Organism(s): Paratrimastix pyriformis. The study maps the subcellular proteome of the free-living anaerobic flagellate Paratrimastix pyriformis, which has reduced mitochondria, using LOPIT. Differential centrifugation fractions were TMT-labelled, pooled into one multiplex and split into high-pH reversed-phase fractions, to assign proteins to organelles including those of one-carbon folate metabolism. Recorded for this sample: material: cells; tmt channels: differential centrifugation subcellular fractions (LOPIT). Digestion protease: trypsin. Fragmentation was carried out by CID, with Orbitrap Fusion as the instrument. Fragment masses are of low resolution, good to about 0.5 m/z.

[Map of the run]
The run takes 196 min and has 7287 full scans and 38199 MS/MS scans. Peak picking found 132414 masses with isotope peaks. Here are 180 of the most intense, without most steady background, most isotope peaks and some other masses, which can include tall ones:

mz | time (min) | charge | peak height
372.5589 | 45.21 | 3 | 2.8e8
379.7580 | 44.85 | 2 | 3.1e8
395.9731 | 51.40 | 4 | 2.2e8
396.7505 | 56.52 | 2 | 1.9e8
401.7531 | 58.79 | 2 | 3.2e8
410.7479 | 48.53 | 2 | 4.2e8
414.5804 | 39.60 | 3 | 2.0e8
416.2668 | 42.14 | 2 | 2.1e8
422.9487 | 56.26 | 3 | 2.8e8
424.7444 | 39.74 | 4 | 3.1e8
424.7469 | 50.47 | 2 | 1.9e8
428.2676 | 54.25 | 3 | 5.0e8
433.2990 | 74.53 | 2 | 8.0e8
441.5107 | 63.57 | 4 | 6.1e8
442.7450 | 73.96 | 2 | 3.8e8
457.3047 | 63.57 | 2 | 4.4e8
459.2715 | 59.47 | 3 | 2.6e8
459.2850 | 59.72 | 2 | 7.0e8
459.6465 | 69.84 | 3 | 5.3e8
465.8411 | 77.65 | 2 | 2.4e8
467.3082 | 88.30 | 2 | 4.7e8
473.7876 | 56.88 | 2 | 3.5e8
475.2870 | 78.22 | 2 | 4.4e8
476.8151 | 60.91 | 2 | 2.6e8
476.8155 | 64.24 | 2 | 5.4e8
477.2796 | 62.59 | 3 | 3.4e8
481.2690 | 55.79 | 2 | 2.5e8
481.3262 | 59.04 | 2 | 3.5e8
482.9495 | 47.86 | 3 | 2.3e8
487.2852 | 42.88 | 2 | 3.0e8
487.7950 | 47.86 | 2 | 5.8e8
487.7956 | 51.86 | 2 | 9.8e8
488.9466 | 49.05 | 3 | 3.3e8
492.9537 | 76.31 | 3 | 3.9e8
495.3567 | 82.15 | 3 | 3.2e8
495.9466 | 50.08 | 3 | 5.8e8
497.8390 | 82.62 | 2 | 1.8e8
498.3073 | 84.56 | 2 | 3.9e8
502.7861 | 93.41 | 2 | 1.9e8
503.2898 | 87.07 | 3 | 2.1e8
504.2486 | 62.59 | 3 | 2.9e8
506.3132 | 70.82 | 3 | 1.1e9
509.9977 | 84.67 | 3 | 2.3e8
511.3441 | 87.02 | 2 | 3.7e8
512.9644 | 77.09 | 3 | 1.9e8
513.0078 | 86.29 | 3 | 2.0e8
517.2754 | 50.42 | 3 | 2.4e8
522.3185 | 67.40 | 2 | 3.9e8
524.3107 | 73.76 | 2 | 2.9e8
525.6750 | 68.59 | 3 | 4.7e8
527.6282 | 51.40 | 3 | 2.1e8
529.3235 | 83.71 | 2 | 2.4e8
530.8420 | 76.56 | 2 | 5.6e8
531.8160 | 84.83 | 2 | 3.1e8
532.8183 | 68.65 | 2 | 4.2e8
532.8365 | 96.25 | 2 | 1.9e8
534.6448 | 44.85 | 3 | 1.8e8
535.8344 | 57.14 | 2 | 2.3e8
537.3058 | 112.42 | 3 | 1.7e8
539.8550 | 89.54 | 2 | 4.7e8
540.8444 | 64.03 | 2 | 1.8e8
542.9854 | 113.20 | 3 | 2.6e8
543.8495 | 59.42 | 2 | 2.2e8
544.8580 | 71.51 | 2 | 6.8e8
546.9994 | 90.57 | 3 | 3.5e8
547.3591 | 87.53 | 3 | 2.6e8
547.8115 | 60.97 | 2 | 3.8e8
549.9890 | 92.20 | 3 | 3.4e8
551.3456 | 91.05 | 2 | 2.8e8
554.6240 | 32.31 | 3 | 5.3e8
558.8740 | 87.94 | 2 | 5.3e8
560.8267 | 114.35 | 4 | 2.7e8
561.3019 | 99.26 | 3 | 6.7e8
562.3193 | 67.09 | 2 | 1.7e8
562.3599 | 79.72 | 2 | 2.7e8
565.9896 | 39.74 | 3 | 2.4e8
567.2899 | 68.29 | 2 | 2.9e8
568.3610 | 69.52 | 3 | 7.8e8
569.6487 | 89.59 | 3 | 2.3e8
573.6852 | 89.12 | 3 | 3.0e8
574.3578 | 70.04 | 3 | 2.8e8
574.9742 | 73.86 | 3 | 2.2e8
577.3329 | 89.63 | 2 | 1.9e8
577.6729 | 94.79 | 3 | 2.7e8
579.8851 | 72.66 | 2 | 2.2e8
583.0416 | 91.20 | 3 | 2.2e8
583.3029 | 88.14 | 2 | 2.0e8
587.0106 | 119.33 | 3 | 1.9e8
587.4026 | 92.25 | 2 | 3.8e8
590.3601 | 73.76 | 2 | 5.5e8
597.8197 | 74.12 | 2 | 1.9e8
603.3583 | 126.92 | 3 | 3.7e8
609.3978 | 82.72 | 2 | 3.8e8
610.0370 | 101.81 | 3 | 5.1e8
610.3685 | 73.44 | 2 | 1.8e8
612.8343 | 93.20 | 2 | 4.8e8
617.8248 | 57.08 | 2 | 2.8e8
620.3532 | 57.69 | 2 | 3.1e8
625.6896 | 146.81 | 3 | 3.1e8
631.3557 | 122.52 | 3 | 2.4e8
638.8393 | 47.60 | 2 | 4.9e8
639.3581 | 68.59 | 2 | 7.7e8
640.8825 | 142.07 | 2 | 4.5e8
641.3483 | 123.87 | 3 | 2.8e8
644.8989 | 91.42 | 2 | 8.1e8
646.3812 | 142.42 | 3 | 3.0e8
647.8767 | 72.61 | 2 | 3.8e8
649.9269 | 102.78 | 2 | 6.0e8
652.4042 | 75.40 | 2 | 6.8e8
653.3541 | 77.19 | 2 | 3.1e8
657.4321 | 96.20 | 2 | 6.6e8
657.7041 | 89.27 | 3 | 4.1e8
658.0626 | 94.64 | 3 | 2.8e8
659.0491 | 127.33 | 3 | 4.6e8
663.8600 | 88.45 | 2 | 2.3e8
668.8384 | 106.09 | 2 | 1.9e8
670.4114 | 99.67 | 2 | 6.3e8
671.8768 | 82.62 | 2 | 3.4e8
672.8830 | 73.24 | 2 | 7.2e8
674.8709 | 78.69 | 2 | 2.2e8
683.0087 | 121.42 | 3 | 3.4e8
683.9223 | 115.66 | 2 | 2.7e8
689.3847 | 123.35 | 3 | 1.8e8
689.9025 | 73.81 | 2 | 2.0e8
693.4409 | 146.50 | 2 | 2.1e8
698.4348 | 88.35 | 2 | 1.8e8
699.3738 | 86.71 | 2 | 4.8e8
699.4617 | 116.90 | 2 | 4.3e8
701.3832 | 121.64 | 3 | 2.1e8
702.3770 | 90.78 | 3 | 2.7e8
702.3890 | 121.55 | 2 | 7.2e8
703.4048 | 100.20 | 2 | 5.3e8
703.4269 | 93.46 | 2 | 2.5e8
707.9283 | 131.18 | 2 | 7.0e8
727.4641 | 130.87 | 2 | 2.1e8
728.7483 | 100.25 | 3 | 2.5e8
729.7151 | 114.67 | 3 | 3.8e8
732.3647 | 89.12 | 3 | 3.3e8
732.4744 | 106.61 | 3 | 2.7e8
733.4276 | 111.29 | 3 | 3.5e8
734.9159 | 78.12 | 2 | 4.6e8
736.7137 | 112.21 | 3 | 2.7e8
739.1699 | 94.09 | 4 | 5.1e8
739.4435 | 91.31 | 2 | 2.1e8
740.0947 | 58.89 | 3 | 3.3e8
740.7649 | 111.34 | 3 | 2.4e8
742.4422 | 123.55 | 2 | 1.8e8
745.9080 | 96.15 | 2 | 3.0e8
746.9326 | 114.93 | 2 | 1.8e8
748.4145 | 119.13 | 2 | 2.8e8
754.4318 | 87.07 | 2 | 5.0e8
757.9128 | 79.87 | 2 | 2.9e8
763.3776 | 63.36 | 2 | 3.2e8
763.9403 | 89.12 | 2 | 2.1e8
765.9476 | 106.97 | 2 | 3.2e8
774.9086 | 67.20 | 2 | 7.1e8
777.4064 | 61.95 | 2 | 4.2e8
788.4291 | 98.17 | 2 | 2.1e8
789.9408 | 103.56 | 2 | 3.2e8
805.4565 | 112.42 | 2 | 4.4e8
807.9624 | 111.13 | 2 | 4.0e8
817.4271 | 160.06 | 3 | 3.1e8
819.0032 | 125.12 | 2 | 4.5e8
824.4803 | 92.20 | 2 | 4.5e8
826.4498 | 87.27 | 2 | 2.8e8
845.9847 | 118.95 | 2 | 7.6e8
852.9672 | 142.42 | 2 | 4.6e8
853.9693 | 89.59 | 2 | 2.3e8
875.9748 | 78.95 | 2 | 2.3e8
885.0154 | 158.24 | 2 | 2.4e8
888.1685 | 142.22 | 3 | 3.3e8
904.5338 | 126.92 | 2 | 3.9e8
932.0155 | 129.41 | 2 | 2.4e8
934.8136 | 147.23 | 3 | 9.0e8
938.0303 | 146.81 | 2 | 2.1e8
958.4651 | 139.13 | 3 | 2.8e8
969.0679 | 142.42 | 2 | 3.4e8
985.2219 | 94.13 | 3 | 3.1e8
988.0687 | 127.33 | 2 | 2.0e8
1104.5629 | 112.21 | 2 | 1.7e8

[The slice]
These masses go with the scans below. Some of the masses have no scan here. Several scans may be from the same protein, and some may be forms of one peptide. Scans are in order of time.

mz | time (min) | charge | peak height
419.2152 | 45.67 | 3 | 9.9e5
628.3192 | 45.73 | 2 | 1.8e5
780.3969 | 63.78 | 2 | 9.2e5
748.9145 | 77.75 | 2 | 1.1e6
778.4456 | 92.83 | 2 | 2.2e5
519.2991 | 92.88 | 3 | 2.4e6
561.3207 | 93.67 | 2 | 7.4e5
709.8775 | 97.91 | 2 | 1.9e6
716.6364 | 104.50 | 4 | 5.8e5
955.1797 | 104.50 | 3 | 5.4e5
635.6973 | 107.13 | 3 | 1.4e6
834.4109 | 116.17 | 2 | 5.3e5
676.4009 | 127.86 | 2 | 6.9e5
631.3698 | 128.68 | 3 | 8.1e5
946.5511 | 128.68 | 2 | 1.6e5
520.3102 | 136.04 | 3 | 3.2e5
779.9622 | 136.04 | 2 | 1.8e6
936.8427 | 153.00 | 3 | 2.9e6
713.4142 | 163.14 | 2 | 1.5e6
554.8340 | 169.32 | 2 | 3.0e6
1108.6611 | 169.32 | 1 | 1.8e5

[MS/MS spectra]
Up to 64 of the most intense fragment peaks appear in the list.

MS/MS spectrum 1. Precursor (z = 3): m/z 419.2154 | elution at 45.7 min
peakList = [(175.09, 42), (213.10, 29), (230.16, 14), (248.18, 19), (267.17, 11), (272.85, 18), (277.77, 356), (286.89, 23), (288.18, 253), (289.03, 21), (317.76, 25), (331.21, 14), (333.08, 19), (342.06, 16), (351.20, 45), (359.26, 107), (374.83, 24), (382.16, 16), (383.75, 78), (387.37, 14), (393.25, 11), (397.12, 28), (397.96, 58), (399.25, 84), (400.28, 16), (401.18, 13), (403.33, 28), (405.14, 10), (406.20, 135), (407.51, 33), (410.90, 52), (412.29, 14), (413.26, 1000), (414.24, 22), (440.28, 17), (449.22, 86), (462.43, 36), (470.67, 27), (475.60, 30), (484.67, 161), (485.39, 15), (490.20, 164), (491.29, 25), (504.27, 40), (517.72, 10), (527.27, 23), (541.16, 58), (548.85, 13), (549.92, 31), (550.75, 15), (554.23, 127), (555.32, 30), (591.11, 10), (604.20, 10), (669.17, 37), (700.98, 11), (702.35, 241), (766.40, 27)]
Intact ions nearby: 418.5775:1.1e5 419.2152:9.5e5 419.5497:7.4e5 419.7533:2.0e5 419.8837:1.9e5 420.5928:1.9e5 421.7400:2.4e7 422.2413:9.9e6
Peptide: [TMT6plex]-EMPDHELR, probability 99%
Protein: Dynein-1-alpha heavy chain (PAPYR_6141, A0ABQ8UIC2)
Peak annotations: y1 (175.09), y4²⁺ (277.77), y2 (288.18), b1 (359.26), y6²⁺ (383.75), y3-H2O (399.25), y3-H2O M+1 (400.28), precursor-H2O³⁺ (413.26), y7²⁺ (449.22), b6²⁺ (484.67), b2 (490.20), b2 M+1 (491.29), b7²⁺ (541.16), y4 (554.23), y4 M+1 (555.32), b4 (702.35), y6 (766.40)

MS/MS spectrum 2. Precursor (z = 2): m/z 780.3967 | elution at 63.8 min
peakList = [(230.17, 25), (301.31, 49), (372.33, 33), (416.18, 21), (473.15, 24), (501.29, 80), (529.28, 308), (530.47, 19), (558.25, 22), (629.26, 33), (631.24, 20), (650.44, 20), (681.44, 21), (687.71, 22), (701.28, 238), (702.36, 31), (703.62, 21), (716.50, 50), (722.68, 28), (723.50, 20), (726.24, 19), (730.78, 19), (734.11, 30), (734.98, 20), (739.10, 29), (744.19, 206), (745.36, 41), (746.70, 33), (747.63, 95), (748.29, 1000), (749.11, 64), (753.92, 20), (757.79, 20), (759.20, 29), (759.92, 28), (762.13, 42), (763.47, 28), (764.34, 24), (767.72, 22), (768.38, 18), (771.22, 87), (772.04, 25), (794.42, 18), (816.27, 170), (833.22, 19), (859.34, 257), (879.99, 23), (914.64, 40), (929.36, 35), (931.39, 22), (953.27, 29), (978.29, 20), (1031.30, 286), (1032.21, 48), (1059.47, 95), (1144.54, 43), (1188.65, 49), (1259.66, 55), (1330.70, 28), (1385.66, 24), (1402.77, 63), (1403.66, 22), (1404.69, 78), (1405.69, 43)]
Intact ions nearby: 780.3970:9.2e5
Peptide: [TMT6plex]-AAEGADDGDLVAAR, probability 99%
Protein: Dynein-1-alpha heavy chain (PAPYR_6141, A0ABQ8UIC2)
Peak annotations: b1 (301.31), b2 (372.33), y4 (416.18), a3 (473.15), b3 (501.29), y5 (529.28), y5 M+1 (530.47), b4 (558.25), b5 (629.26), y7 (701.28), y7 M+1 (702.36), b6 (744.19), b6 M+1 (745.36), precursor-H2O²⁺ (771.22), y8 (816.27), b7 (859.34), y9 (931.39), b9 (1031.30), b9 M+1 (1032.21), y11 (1059.47), b10 (1144.54), y12 (1188.65), y13 (1259.66), b13 (1385.66)

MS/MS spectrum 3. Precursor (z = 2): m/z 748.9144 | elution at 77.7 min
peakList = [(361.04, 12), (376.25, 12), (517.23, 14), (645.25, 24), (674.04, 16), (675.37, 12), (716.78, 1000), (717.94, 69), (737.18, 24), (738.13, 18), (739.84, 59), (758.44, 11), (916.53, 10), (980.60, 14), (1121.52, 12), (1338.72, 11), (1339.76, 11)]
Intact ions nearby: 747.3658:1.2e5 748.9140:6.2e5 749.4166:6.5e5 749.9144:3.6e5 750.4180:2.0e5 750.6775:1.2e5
Peptide: [TMT6plex]-MGVQLSM[Oxidation]EK[TMT6plex], probability 90%
Protein: BOS complex subunit NCLN (PAPYR_1996, A0ABQ8UQJ0)
Peak annotations: y1 (376.25), b3 (517.23), b4 (645.25), precursor-H2O²⁺ (739.84), b5 (758.44), b8 (1121.52)

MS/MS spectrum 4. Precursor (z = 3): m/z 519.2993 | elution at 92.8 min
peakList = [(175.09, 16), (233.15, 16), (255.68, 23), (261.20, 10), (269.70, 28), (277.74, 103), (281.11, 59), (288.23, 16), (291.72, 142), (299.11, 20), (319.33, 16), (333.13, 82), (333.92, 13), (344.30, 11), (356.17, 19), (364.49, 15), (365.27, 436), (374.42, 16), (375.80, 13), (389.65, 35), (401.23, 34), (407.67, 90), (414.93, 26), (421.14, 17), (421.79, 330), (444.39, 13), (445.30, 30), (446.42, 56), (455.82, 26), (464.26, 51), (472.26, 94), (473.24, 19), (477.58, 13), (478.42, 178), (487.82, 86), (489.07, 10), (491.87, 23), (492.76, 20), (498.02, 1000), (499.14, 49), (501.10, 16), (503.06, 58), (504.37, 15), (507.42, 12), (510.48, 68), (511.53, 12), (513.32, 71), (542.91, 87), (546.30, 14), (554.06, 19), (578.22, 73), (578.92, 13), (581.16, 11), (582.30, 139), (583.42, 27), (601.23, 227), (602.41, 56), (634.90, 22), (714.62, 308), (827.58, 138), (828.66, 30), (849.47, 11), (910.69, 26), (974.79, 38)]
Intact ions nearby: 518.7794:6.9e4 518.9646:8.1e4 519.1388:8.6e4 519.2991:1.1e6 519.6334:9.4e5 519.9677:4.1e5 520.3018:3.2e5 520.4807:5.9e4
Peptide: [TMT6plex]-NTHM[Oxidation]ILEALIR, probability 99%
Protein: BOS complex subunit NCLN (PAPYR_1996, A0ABQ8UQJ0)
Peak annotations: b3²⁺ (291.72), b4²⁺ (365.27), y3 (401.23), b5²⁺ (421.79), b2 (445.30), y4 (472.26), y4 M+1 (473.24), b6²⁺ (478.42), y8²⁺ (487.82), b7²⁺ (542.91), b8²⁺ (578.22), b3 (582.30), b3 M+1 (583.42), y5 (601.23), y5 M+1 (602.41), b9²⁺ (634.90), y6 (714.62), y7 (827.58), y7 M+1 (828.66)

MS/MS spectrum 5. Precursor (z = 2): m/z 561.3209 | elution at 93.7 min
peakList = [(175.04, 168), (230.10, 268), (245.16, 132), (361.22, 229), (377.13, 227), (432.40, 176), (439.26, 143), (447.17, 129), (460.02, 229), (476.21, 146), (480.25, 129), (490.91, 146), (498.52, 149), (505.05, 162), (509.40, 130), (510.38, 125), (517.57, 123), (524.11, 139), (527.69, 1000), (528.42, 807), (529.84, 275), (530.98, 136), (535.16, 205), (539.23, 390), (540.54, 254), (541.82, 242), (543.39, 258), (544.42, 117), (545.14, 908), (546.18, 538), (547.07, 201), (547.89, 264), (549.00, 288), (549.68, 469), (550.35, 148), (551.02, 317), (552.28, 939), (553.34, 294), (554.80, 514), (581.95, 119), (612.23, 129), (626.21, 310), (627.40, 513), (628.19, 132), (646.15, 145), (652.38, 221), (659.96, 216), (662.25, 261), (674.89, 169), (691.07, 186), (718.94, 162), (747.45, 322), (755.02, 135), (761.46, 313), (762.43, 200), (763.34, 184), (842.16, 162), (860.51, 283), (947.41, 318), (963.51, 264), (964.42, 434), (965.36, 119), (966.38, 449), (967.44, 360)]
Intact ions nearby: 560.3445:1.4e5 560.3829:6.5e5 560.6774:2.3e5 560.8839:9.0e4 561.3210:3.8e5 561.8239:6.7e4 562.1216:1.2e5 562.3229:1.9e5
Peptide: [TMT6plex]-MVWTISR, probability 99%
Protein: Dynein-1-alpha heavy chain (PAPYR_6141, A0ABQ8UIC2)
Peak annotations: y1 (175.04), y2-NH3 (245.16), b1 (361.22), y4 (476.21), precursor-H2O²⁺ (552.28), y5 (662.25), b4 (747.45), y6 (761.46), y6 M+1 (762.43), b5 (860.51), b6 (947.41)

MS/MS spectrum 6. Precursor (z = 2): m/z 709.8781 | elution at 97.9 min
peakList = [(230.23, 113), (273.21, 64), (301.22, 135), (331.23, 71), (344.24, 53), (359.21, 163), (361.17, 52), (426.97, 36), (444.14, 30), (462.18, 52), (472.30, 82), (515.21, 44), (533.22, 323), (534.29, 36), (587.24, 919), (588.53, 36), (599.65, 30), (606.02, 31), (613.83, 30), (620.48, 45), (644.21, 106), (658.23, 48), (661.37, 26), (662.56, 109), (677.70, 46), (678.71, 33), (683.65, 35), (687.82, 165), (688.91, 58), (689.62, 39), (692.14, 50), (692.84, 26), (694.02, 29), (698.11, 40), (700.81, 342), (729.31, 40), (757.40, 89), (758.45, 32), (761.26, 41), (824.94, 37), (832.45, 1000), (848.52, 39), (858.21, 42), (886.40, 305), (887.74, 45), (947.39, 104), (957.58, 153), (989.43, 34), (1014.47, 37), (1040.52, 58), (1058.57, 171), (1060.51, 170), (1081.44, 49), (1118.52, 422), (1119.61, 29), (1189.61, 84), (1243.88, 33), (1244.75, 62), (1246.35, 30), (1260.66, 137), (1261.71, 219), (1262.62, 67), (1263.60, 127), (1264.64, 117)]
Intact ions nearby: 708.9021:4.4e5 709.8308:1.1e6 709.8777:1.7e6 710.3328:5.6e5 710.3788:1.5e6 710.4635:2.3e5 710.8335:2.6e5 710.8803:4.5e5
Peptide: [TMT6plex]-EIDGIEATWR, probability 99%
Protein: Dynein-1-alpha heavy chain (PAPYR_6141, A0ABQ8UIC2)
Peak annotations: a1 (331.23), y2-NH3 (344.24), b1 (359.21), y2 (361.17), y3 (462.18), b2 (472.30), y4-H2O (515.21), y4 (533.22), y4 M+1 (534.29), b3 (587.24), b4 or y5-H2O (644.21), precursor-H2O²⁺ (700.81), b5 (757.40), y7 (832.45), b6 (886.40), y8 (947.39), b7 (957.58), b8-H2O (1040.52), b8 (1058.57), y9 (1060.51), b9 (1244.75)

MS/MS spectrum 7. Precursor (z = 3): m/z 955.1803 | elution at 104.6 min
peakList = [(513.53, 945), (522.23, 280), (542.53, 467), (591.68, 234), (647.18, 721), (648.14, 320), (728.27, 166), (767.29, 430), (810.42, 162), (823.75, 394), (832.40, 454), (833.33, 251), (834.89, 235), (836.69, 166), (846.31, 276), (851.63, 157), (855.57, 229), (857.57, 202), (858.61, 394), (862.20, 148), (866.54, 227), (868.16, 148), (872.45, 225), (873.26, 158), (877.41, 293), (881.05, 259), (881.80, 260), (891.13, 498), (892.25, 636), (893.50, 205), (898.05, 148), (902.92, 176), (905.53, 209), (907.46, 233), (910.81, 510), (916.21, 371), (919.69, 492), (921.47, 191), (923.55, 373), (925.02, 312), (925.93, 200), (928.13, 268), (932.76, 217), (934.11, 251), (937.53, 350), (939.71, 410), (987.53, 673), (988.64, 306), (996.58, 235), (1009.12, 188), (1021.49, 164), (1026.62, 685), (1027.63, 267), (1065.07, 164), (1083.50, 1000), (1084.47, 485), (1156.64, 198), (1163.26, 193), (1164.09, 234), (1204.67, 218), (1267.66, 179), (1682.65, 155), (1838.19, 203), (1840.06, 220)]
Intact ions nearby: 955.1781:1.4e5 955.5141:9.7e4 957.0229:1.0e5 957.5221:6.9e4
Peptide: [TMT6plex]-YEPPAEAPAPAASSLVGPGPGAPSSK[TMT6plex], probability 90%
Protein: Dynein-1-alpha heavy chain (PAPYR_6141, A0ABQ8UIC2)
Peak annotations: b2 (522.23), y11²⁺ (591.68), y4 (647.18), y4 M+1 (648.14), b15-H2O²⁺ (832.40), y7 (872.45), y7 M+1 (873.26), b16²⁺ (891.13), b6 (916.21), b17²⁺ (919.69), b7 or b19-H2O²⁺ (987.53), b19²⁺ (996.58), y9 (1026.62), y9 M+1 (1027.63), y10 (1083.50)

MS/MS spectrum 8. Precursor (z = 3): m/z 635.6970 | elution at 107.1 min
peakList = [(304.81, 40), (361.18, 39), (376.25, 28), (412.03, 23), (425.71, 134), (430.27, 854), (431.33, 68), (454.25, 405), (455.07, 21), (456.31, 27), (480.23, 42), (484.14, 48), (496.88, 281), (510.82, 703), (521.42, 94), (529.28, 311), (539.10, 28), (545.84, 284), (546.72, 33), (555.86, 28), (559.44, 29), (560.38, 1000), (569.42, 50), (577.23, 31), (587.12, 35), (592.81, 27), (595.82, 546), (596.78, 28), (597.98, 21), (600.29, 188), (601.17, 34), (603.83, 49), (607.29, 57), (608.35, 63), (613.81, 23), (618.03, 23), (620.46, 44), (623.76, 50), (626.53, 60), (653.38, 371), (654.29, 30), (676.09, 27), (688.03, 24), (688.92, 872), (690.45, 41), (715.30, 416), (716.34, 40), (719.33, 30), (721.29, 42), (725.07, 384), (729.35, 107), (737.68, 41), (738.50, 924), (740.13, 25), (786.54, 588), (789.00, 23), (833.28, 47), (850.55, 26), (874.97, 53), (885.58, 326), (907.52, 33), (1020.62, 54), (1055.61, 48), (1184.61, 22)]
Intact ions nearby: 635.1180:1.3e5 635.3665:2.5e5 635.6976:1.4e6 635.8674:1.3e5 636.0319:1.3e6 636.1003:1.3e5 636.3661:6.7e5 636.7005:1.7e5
Peptide: [TMT6plex]-LHQIEGIVADAVPTGR, probability 99%
Protein: Dynein-1-alpha heavy chain (PAPYR_6141, A0ABQ8UIC2)
Peak annotations: b4²⁺ (361.18), b5²⁺ (425.71), y4 (430.27), y4 M+1 (431.33), b6²⁺ (454.25), b2 (480.23), b7²⁺ (510.82), y5 (529.28), b8²⁺ (560.38), y12²⁺ (592.81), b9²⁺ (595.82), y6 (600.29), y6 M+1 (601.17), b3 (608.35), b10²⁺ (653.38), b11²⁺ (688.92), y7 (715.30), y7 M+1 (716.34), b12-H2O²⁺ (729.35), b12²⁺ (738.50), y8 (786.54), b5 (850.55), y9 (885.58), b6 (907.52), b7 (1020.62), y11 (1055.61), y12 (1184.61)

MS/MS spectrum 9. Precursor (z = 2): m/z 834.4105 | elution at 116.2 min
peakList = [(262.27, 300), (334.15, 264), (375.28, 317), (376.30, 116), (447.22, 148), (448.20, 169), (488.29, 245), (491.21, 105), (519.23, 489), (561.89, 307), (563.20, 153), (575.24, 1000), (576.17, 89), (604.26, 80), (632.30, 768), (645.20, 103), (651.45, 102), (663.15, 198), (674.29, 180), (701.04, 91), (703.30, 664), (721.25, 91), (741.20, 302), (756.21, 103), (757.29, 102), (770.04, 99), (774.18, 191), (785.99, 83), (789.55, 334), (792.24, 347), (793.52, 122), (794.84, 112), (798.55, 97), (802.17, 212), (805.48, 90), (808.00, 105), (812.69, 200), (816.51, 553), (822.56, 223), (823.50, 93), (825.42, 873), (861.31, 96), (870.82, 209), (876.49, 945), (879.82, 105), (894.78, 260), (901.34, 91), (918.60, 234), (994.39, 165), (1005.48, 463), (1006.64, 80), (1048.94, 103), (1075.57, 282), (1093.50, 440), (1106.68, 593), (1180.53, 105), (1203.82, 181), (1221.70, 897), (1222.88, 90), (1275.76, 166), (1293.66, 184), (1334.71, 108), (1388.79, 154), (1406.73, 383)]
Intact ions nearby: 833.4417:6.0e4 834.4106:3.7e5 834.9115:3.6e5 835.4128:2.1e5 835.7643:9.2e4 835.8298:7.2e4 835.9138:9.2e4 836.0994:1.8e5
Peptide: ADFLDTESDVSLISR, probability 99%
Protein: BOS complex subunit NCLN (PAPYR_1996, A0ABQ8UQJ0)
Peak annotations: y2 (262.27), b3 (334.15), y3 (375.28), y3 M+1 (376.30), b4 (447.22), y4 (488.29), y5 (575.24), y5 M+1 (576.17), b6-H2O (645.20), b6 (663.15), y6 (674.29), y13²⁺ (741.20), y7 (789.55), b7 (792.24), precursor-H2O²⁺ (825.42), b8-H2O (861.31), y8 (876.49), b9 (994.39), y9 (1005.48), y9 M+1 (1006.64), b10-H2O (1075.57), b10 (1093.50), y10 (1106.68), b11 (1180.53), y11 (1221.70), y11 M+1 (1222.88), b12 (1293.66), y12 (1334.71), b13-H2O (1388.79), b13 (1406.73)

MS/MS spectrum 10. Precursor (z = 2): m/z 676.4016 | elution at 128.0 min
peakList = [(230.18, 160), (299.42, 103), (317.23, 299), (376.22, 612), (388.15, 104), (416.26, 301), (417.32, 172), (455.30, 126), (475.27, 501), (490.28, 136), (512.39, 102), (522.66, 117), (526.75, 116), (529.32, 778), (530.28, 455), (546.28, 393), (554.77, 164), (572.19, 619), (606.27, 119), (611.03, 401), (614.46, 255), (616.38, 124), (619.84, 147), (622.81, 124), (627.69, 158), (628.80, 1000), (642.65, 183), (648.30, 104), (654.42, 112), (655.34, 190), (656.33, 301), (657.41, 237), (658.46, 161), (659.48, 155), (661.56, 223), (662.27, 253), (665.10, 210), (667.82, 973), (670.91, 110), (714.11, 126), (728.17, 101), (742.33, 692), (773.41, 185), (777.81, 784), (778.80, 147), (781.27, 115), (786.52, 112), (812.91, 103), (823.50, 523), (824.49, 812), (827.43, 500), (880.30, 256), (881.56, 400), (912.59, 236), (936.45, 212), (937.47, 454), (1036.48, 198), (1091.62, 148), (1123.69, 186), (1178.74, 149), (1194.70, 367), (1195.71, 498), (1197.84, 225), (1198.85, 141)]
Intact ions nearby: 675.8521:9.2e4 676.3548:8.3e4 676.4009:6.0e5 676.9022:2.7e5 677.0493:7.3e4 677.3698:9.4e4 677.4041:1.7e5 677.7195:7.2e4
Peptide: [TMT6plex]-SVLFFGPLSR, probability 98%
Protein: BOS complex subunit NCLN (PAPYR_1996, A0ABQ8UQJ0)
Peak annotations: b1 (317.23), b2 (416.26), y4-NH3 (455.30), y5 or b3 (529.32), y7 (823.50), y8 (936.45)

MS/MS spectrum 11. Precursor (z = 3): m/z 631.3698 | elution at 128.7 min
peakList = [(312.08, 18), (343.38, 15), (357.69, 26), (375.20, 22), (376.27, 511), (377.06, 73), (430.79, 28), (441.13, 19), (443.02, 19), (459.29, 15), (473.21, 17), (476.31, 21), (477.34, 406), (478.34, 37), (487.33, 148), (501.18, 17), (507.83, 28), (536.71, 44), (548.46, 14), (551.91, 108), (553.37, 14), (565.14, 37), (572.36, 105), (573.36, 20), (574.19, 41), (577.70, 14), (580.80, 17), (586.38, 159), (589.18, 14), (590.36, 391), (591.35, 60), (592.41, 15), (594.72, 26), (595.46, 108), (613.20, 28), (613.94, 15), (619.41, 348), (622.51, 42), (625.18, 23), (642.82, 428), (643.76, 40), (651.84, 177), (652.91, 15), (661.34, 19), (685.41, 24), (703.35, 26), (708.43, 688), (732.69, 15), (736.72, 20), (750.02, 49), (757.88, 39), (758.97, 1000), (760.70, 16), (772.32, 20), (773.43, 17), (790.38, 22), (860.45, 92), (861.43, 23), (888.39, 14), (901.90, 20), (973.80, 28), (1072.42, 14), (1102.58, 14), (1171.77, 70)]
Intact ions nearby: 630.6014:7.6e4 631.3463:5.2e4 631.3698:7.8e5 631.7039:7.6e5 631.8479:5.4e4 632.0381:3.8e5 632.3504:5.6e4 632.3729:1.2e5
Peptide: [TMT6plex]-NVMSAQIESILTK[TMT6plex], probability 99%
Protein: Dynein-1-alpha heavy chain (PAPYR_6141, A0ABQ8UIC2)
Peak annotations: y1 (376.27), b6²⁺ (430.79), y2 (477.34), b7²⁺ (487.33), y7-H2O²⁺ (507.83), b8²⁺ (551.91), b3 (574.19), b9-H2O²⁺ (586.38), y3 (590.36), y3 M+1 (591.35), b9²⁺ (595.46), b10-H2O²⁺ (642.82), b10²⁺ (651.84), y4-H2O (685.41), y4 (703.35), b11²⁺ (708.43), b12-H2O²⁺ (750.02), b12²⁺ (758.97), y5 (790.38), b6 (860.45), b6 M+1 (861.43), b8 (1102.58)

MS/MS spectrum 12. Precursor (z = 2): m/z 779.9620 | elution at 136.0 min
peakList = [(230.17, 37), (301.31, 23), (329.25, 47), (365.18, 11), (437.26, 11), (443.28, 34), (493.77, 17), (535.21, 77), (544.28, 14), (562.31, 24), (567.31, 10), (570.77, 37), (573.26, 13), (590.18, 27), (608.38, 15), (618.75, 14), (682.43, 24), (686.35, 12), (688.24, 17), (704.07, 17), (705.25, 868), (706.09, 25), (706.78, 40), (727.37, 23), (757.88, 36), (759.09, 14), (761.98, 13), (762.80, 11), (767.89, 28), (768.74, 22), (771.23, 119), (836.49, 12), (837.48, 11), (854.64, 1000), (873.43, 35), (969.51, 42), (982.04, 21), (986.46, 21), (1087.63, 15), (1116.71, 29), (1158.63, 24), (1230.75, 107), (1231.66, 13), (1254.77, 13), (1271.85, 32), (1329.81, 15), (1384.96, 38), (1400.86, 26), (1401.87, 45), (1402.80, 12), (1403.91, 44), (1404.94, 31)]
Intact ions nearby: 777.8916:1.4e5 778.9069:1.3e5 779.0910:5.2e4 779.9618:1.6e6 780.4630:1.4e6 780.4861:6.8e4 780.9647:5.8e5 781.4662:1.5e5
Peptide: [TMT6plex]-VNFDPALTALIR, probability 99%
Protein: Dynein-1-alpha heavy chain (PAPYR_6141, A0ABQ8UIC2)
Peak annotations: a1 (301.31), b1 (329.25), b2 (443.28), a3 (562.31), b4 (705.25), b4 M+1 (706.09), precursor-H2O²⁺ (771.23), y8 (854.64), b6 (873.43), b7 (986.46), b8 (1087.63), y10 (1116.71), b9 (1158.63), y11 (1230.75), y11 M+1 (1231.66), b10 (1271.85), b11 (1384.96)

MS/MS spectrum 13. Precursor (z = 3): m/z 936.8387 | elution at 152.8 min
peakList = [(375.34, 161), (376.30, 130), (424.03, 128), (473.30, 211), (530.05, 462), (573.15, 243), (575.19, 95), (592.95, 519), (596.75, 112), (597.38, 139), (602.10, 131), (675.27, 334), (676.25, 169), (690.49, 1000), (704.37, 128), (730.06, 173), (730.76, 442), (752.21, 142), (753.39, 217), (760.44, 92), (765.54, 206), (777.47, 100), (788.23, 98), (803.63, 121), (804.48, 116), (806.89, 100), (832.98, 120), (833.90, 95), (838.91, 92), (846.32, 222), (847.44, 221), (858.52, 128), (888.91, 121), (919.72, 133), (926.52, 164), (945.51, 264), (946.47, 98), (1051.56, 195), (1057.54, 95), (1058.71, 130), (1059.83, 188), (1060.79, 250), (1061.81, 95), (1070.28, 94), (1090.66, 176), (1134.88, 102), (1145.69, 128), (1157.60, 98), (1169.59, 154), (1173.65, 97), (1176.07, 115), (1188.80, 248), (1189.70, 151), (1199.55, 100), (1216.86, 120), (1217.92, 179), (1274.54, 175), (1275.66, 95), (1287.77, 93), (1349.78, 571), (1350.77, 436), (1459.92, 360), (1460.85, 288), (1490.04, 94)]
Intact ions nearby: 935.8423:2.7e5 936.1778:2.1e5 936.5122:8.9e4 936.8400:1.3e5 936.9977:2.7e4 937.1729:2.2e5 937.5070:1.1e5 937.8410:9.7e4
Peptide: [TMT6plex]-STSEIVVLSGFPSSPNSSLPAFLSR, probability 90%
Protein: BOS complex subunit NCLN (PAPYR_1996, A0ABQ8UQJ0)
Peak annotations: y3 (375.34), b8²⁺ (530.05), y6 (690.49), y14²⁺ (730.76), y7 (803.63), b6 (846.32), b7 (945.51), b7 M+1 (946.47), b8 (1058.71), b9 (1145.69), y11 (1188.80), y11 M+1 (1189.70), b22²⁺ (1217.92), b23²⁺ (1274.54), b11 (1349.78), b11 M+1 (1350.77), y14 (1459.92), y14 M+1 (1460.85)

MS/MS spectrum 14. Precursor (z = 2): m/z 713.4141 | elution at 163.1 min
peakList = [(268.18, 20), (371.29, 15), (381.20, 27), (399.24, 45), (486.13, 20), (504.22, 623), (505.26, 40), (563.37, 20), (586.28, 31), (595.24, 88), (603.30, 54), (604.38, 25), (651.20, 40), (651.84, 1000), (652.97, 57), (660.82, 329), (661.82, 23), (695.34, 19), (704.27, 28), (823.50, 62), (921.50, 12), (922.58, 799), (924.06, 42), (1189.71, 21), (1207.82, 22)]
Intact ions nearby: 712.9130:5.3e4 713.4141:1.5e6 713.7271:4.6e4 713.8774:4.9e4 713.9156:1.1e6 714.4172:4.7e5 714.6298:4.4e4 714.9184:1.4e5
Peptide: [TMT6plex]-GYLFLVPSTIS, probability 90%
Protein: BOS complex subunit NCLN (PAPYR_1996, A0ABQ8UQJ0)
Peak annotations: y5-H2O (486.13), y5 (504.22), y5 M+1 (505.26), b3 (563.37), y6-NH3 (586.28), y6 (603.30), y6 M+1 (604.38), b5 (823.50), b6 (922.58), b9-H2O (1189.71), b9 (1207.82)

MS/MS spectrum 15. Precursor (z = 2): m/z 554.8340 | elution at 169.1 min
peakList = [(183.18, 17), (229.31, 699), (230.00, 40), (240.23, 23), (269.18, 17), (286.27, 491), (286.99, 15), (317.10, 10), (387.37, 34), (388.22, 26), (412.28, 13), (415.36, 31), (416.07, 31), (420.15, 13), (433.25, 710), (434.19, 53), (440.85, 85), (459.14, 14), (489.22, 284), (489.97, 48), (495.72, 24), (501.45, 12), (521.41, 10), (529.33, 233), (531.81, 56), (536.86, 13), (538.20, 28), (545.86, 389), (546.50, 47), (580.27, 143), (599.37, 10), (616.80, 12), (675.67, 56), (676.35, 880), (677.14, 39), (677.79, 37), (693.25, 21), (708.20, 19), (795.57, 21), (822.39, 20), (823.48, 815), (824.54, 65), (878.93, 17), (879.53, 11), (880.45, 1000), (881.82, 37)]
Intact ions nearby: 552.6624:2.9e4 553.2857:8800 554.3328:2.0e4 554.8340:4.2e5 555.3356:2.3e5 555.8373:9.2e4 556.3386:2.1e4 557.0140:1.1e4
Peptide: [TMT6plex]-SVLFFGPL, probability 99%
Protein: BOS complex subunit NCLN (PAPYR_1996, A0ABQ8UQJ0)
Peak annotations: y2 (229.31), y3 (286.27), y4 (433.25), y4 M+1 (434.19), b3 (529.33), precursor-H2O²⁺ (545.86), y5 (580.27), b4 (676.35), y6 (693.25), a5 (795.57), b5 (823.48), b5 M+1 (824.54), b6 (880.45)

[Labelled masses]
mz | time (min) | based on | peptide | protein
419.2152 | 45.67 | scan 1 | [TMT6plex]-EMPDHELR | Dynein-1-alpha heavy chain (A0ABQ8UIC2)
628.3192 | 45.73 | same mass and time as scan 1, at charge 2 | [TMT6plex]-EMPDHELR | Dynein-1-alpha heavy chain (A0ABQ8UIC2)
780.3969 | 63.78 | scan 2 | [TMT6plex]-AAEGADDGDLVAAR | Dynein-1-alpha heavy chain (A0ABQ8UIC2)
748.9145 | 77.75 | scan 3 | [TMT6plex]-MGVQLSM[Oxidation]EK[TMT6plex] | BOS complex subunit NCLN (A0ABQ8UQJ0)
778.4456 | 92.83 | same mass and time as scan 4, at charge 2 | [TMT6plex]-NTHM[Oxidation]ILEALIR | BOS complex subunit NCLN (A0ABQ8UQJ0)
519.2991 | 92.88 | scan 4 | [TMT6plex]-NTHM[Oxidation]ILEALIR | BOS complex subunit NCLN (A0ABQ8UQJ0)
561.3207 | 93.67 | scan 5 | [TMT6plex]-MVWTISR | Dynein-1-alpha heavy chain (A0ABQ8UIC2)
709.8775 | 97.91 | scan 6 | [TMT6plex]-EIDGIEATWR | Dynein-1-alpha heavy chain (A0ABQ8UIC2)
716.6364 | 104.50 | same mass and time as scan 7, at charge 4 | [TMT6plex]-YEPPAEAPAPAASSLVGPGPGAPSSK[TMT6plex] | Dynein-1-alpha heavy chain (A0ABQ8UIC2)
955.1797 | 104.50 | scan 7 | [TMT6plex]-YEPPAEAPAPAASSLVGPGPGAPSSK[TMT6plex] | Dynein-1-alpha heavy chain (A0ABQ8UIC2)
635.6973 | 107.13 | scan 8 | [TMT6plex]-LHQIEGIVADAVPTGR | Dynein-1-alpha heavy chain (A0ABQ8UIC2)
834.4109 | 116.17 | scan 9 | ADFLDTESDVSLISR | BOS complex subunit NCLN (A0ABQ8UQJ0)
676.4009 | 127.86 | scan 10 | [TMT6plex]-SVLFFGPLSR | BOS complex subunit NCLN (A0ABQ8UQJ0)
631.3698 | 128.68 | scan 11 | [TMT6plex]-NVMSAQIESILTK[TMT6plex] | Dynein-1-alpha heavy chain (A0ABQ8UIC2)
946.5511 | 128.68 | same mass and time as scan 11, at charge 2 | [TMT6plex]-NVMSAQIESILTK[TMT6plex] | Dynein-1-alpha heavy chain (A0ABQ8UIC2)
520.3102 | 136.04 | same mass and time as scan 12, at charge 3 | [TMT6plex]-VNFDPALTALIR | Dynein-1-alpha heavy chain (A0ABQ8UIC2)
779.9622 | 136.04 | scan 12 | [TMT6plex]-VNFDPALTALIR | Dynein-1-alpha heavy chain (A0ABQ8UIC2)
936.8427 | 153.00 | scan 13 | [TMT6plex]-STSEIVVLSGFPSSPNSSLPAFLSR | BOS complex subunit NCLN (A0ABQ8UQJ0)
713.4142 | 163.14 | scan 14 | [TMT6plex]-GYLFLVPSTIS | BOS complex subunit NCLN (A0ABQ8UQJ0)
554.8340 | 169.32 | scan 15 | [TMT6plex]-SVLFFGPL | BOS complex subunit NCLN (A0ABQ8UQJ0)
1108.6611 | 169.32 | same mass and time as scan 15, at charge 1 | [TMT6plex]-SVLFFGPL | BOS complex subunit NCLN (A0ABQ8UQJ0)

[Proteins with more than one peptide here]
- Scans 1, 2, 5, 6, 7, 8, 11 and 12: 8 peptides of Dynein-1-alpha heavy chain (PAPYR_6141, A0ABQ8UIC2). These scans cover residues 177-183, 399-411, 616-627, 750-775, 799-812, 907-922, 1240-1247 and 1500-1509 of its 4770 residues.
- Scans 3, 4, 9, 10, 13, 14 and 15: 7 peptides of BOS complex subunit NCLN (PAPYR_1996, A0ABQ8UQJ0). These scans cover residues 78-88, 287-295, 341-391 and 468-477 of its 528 residues.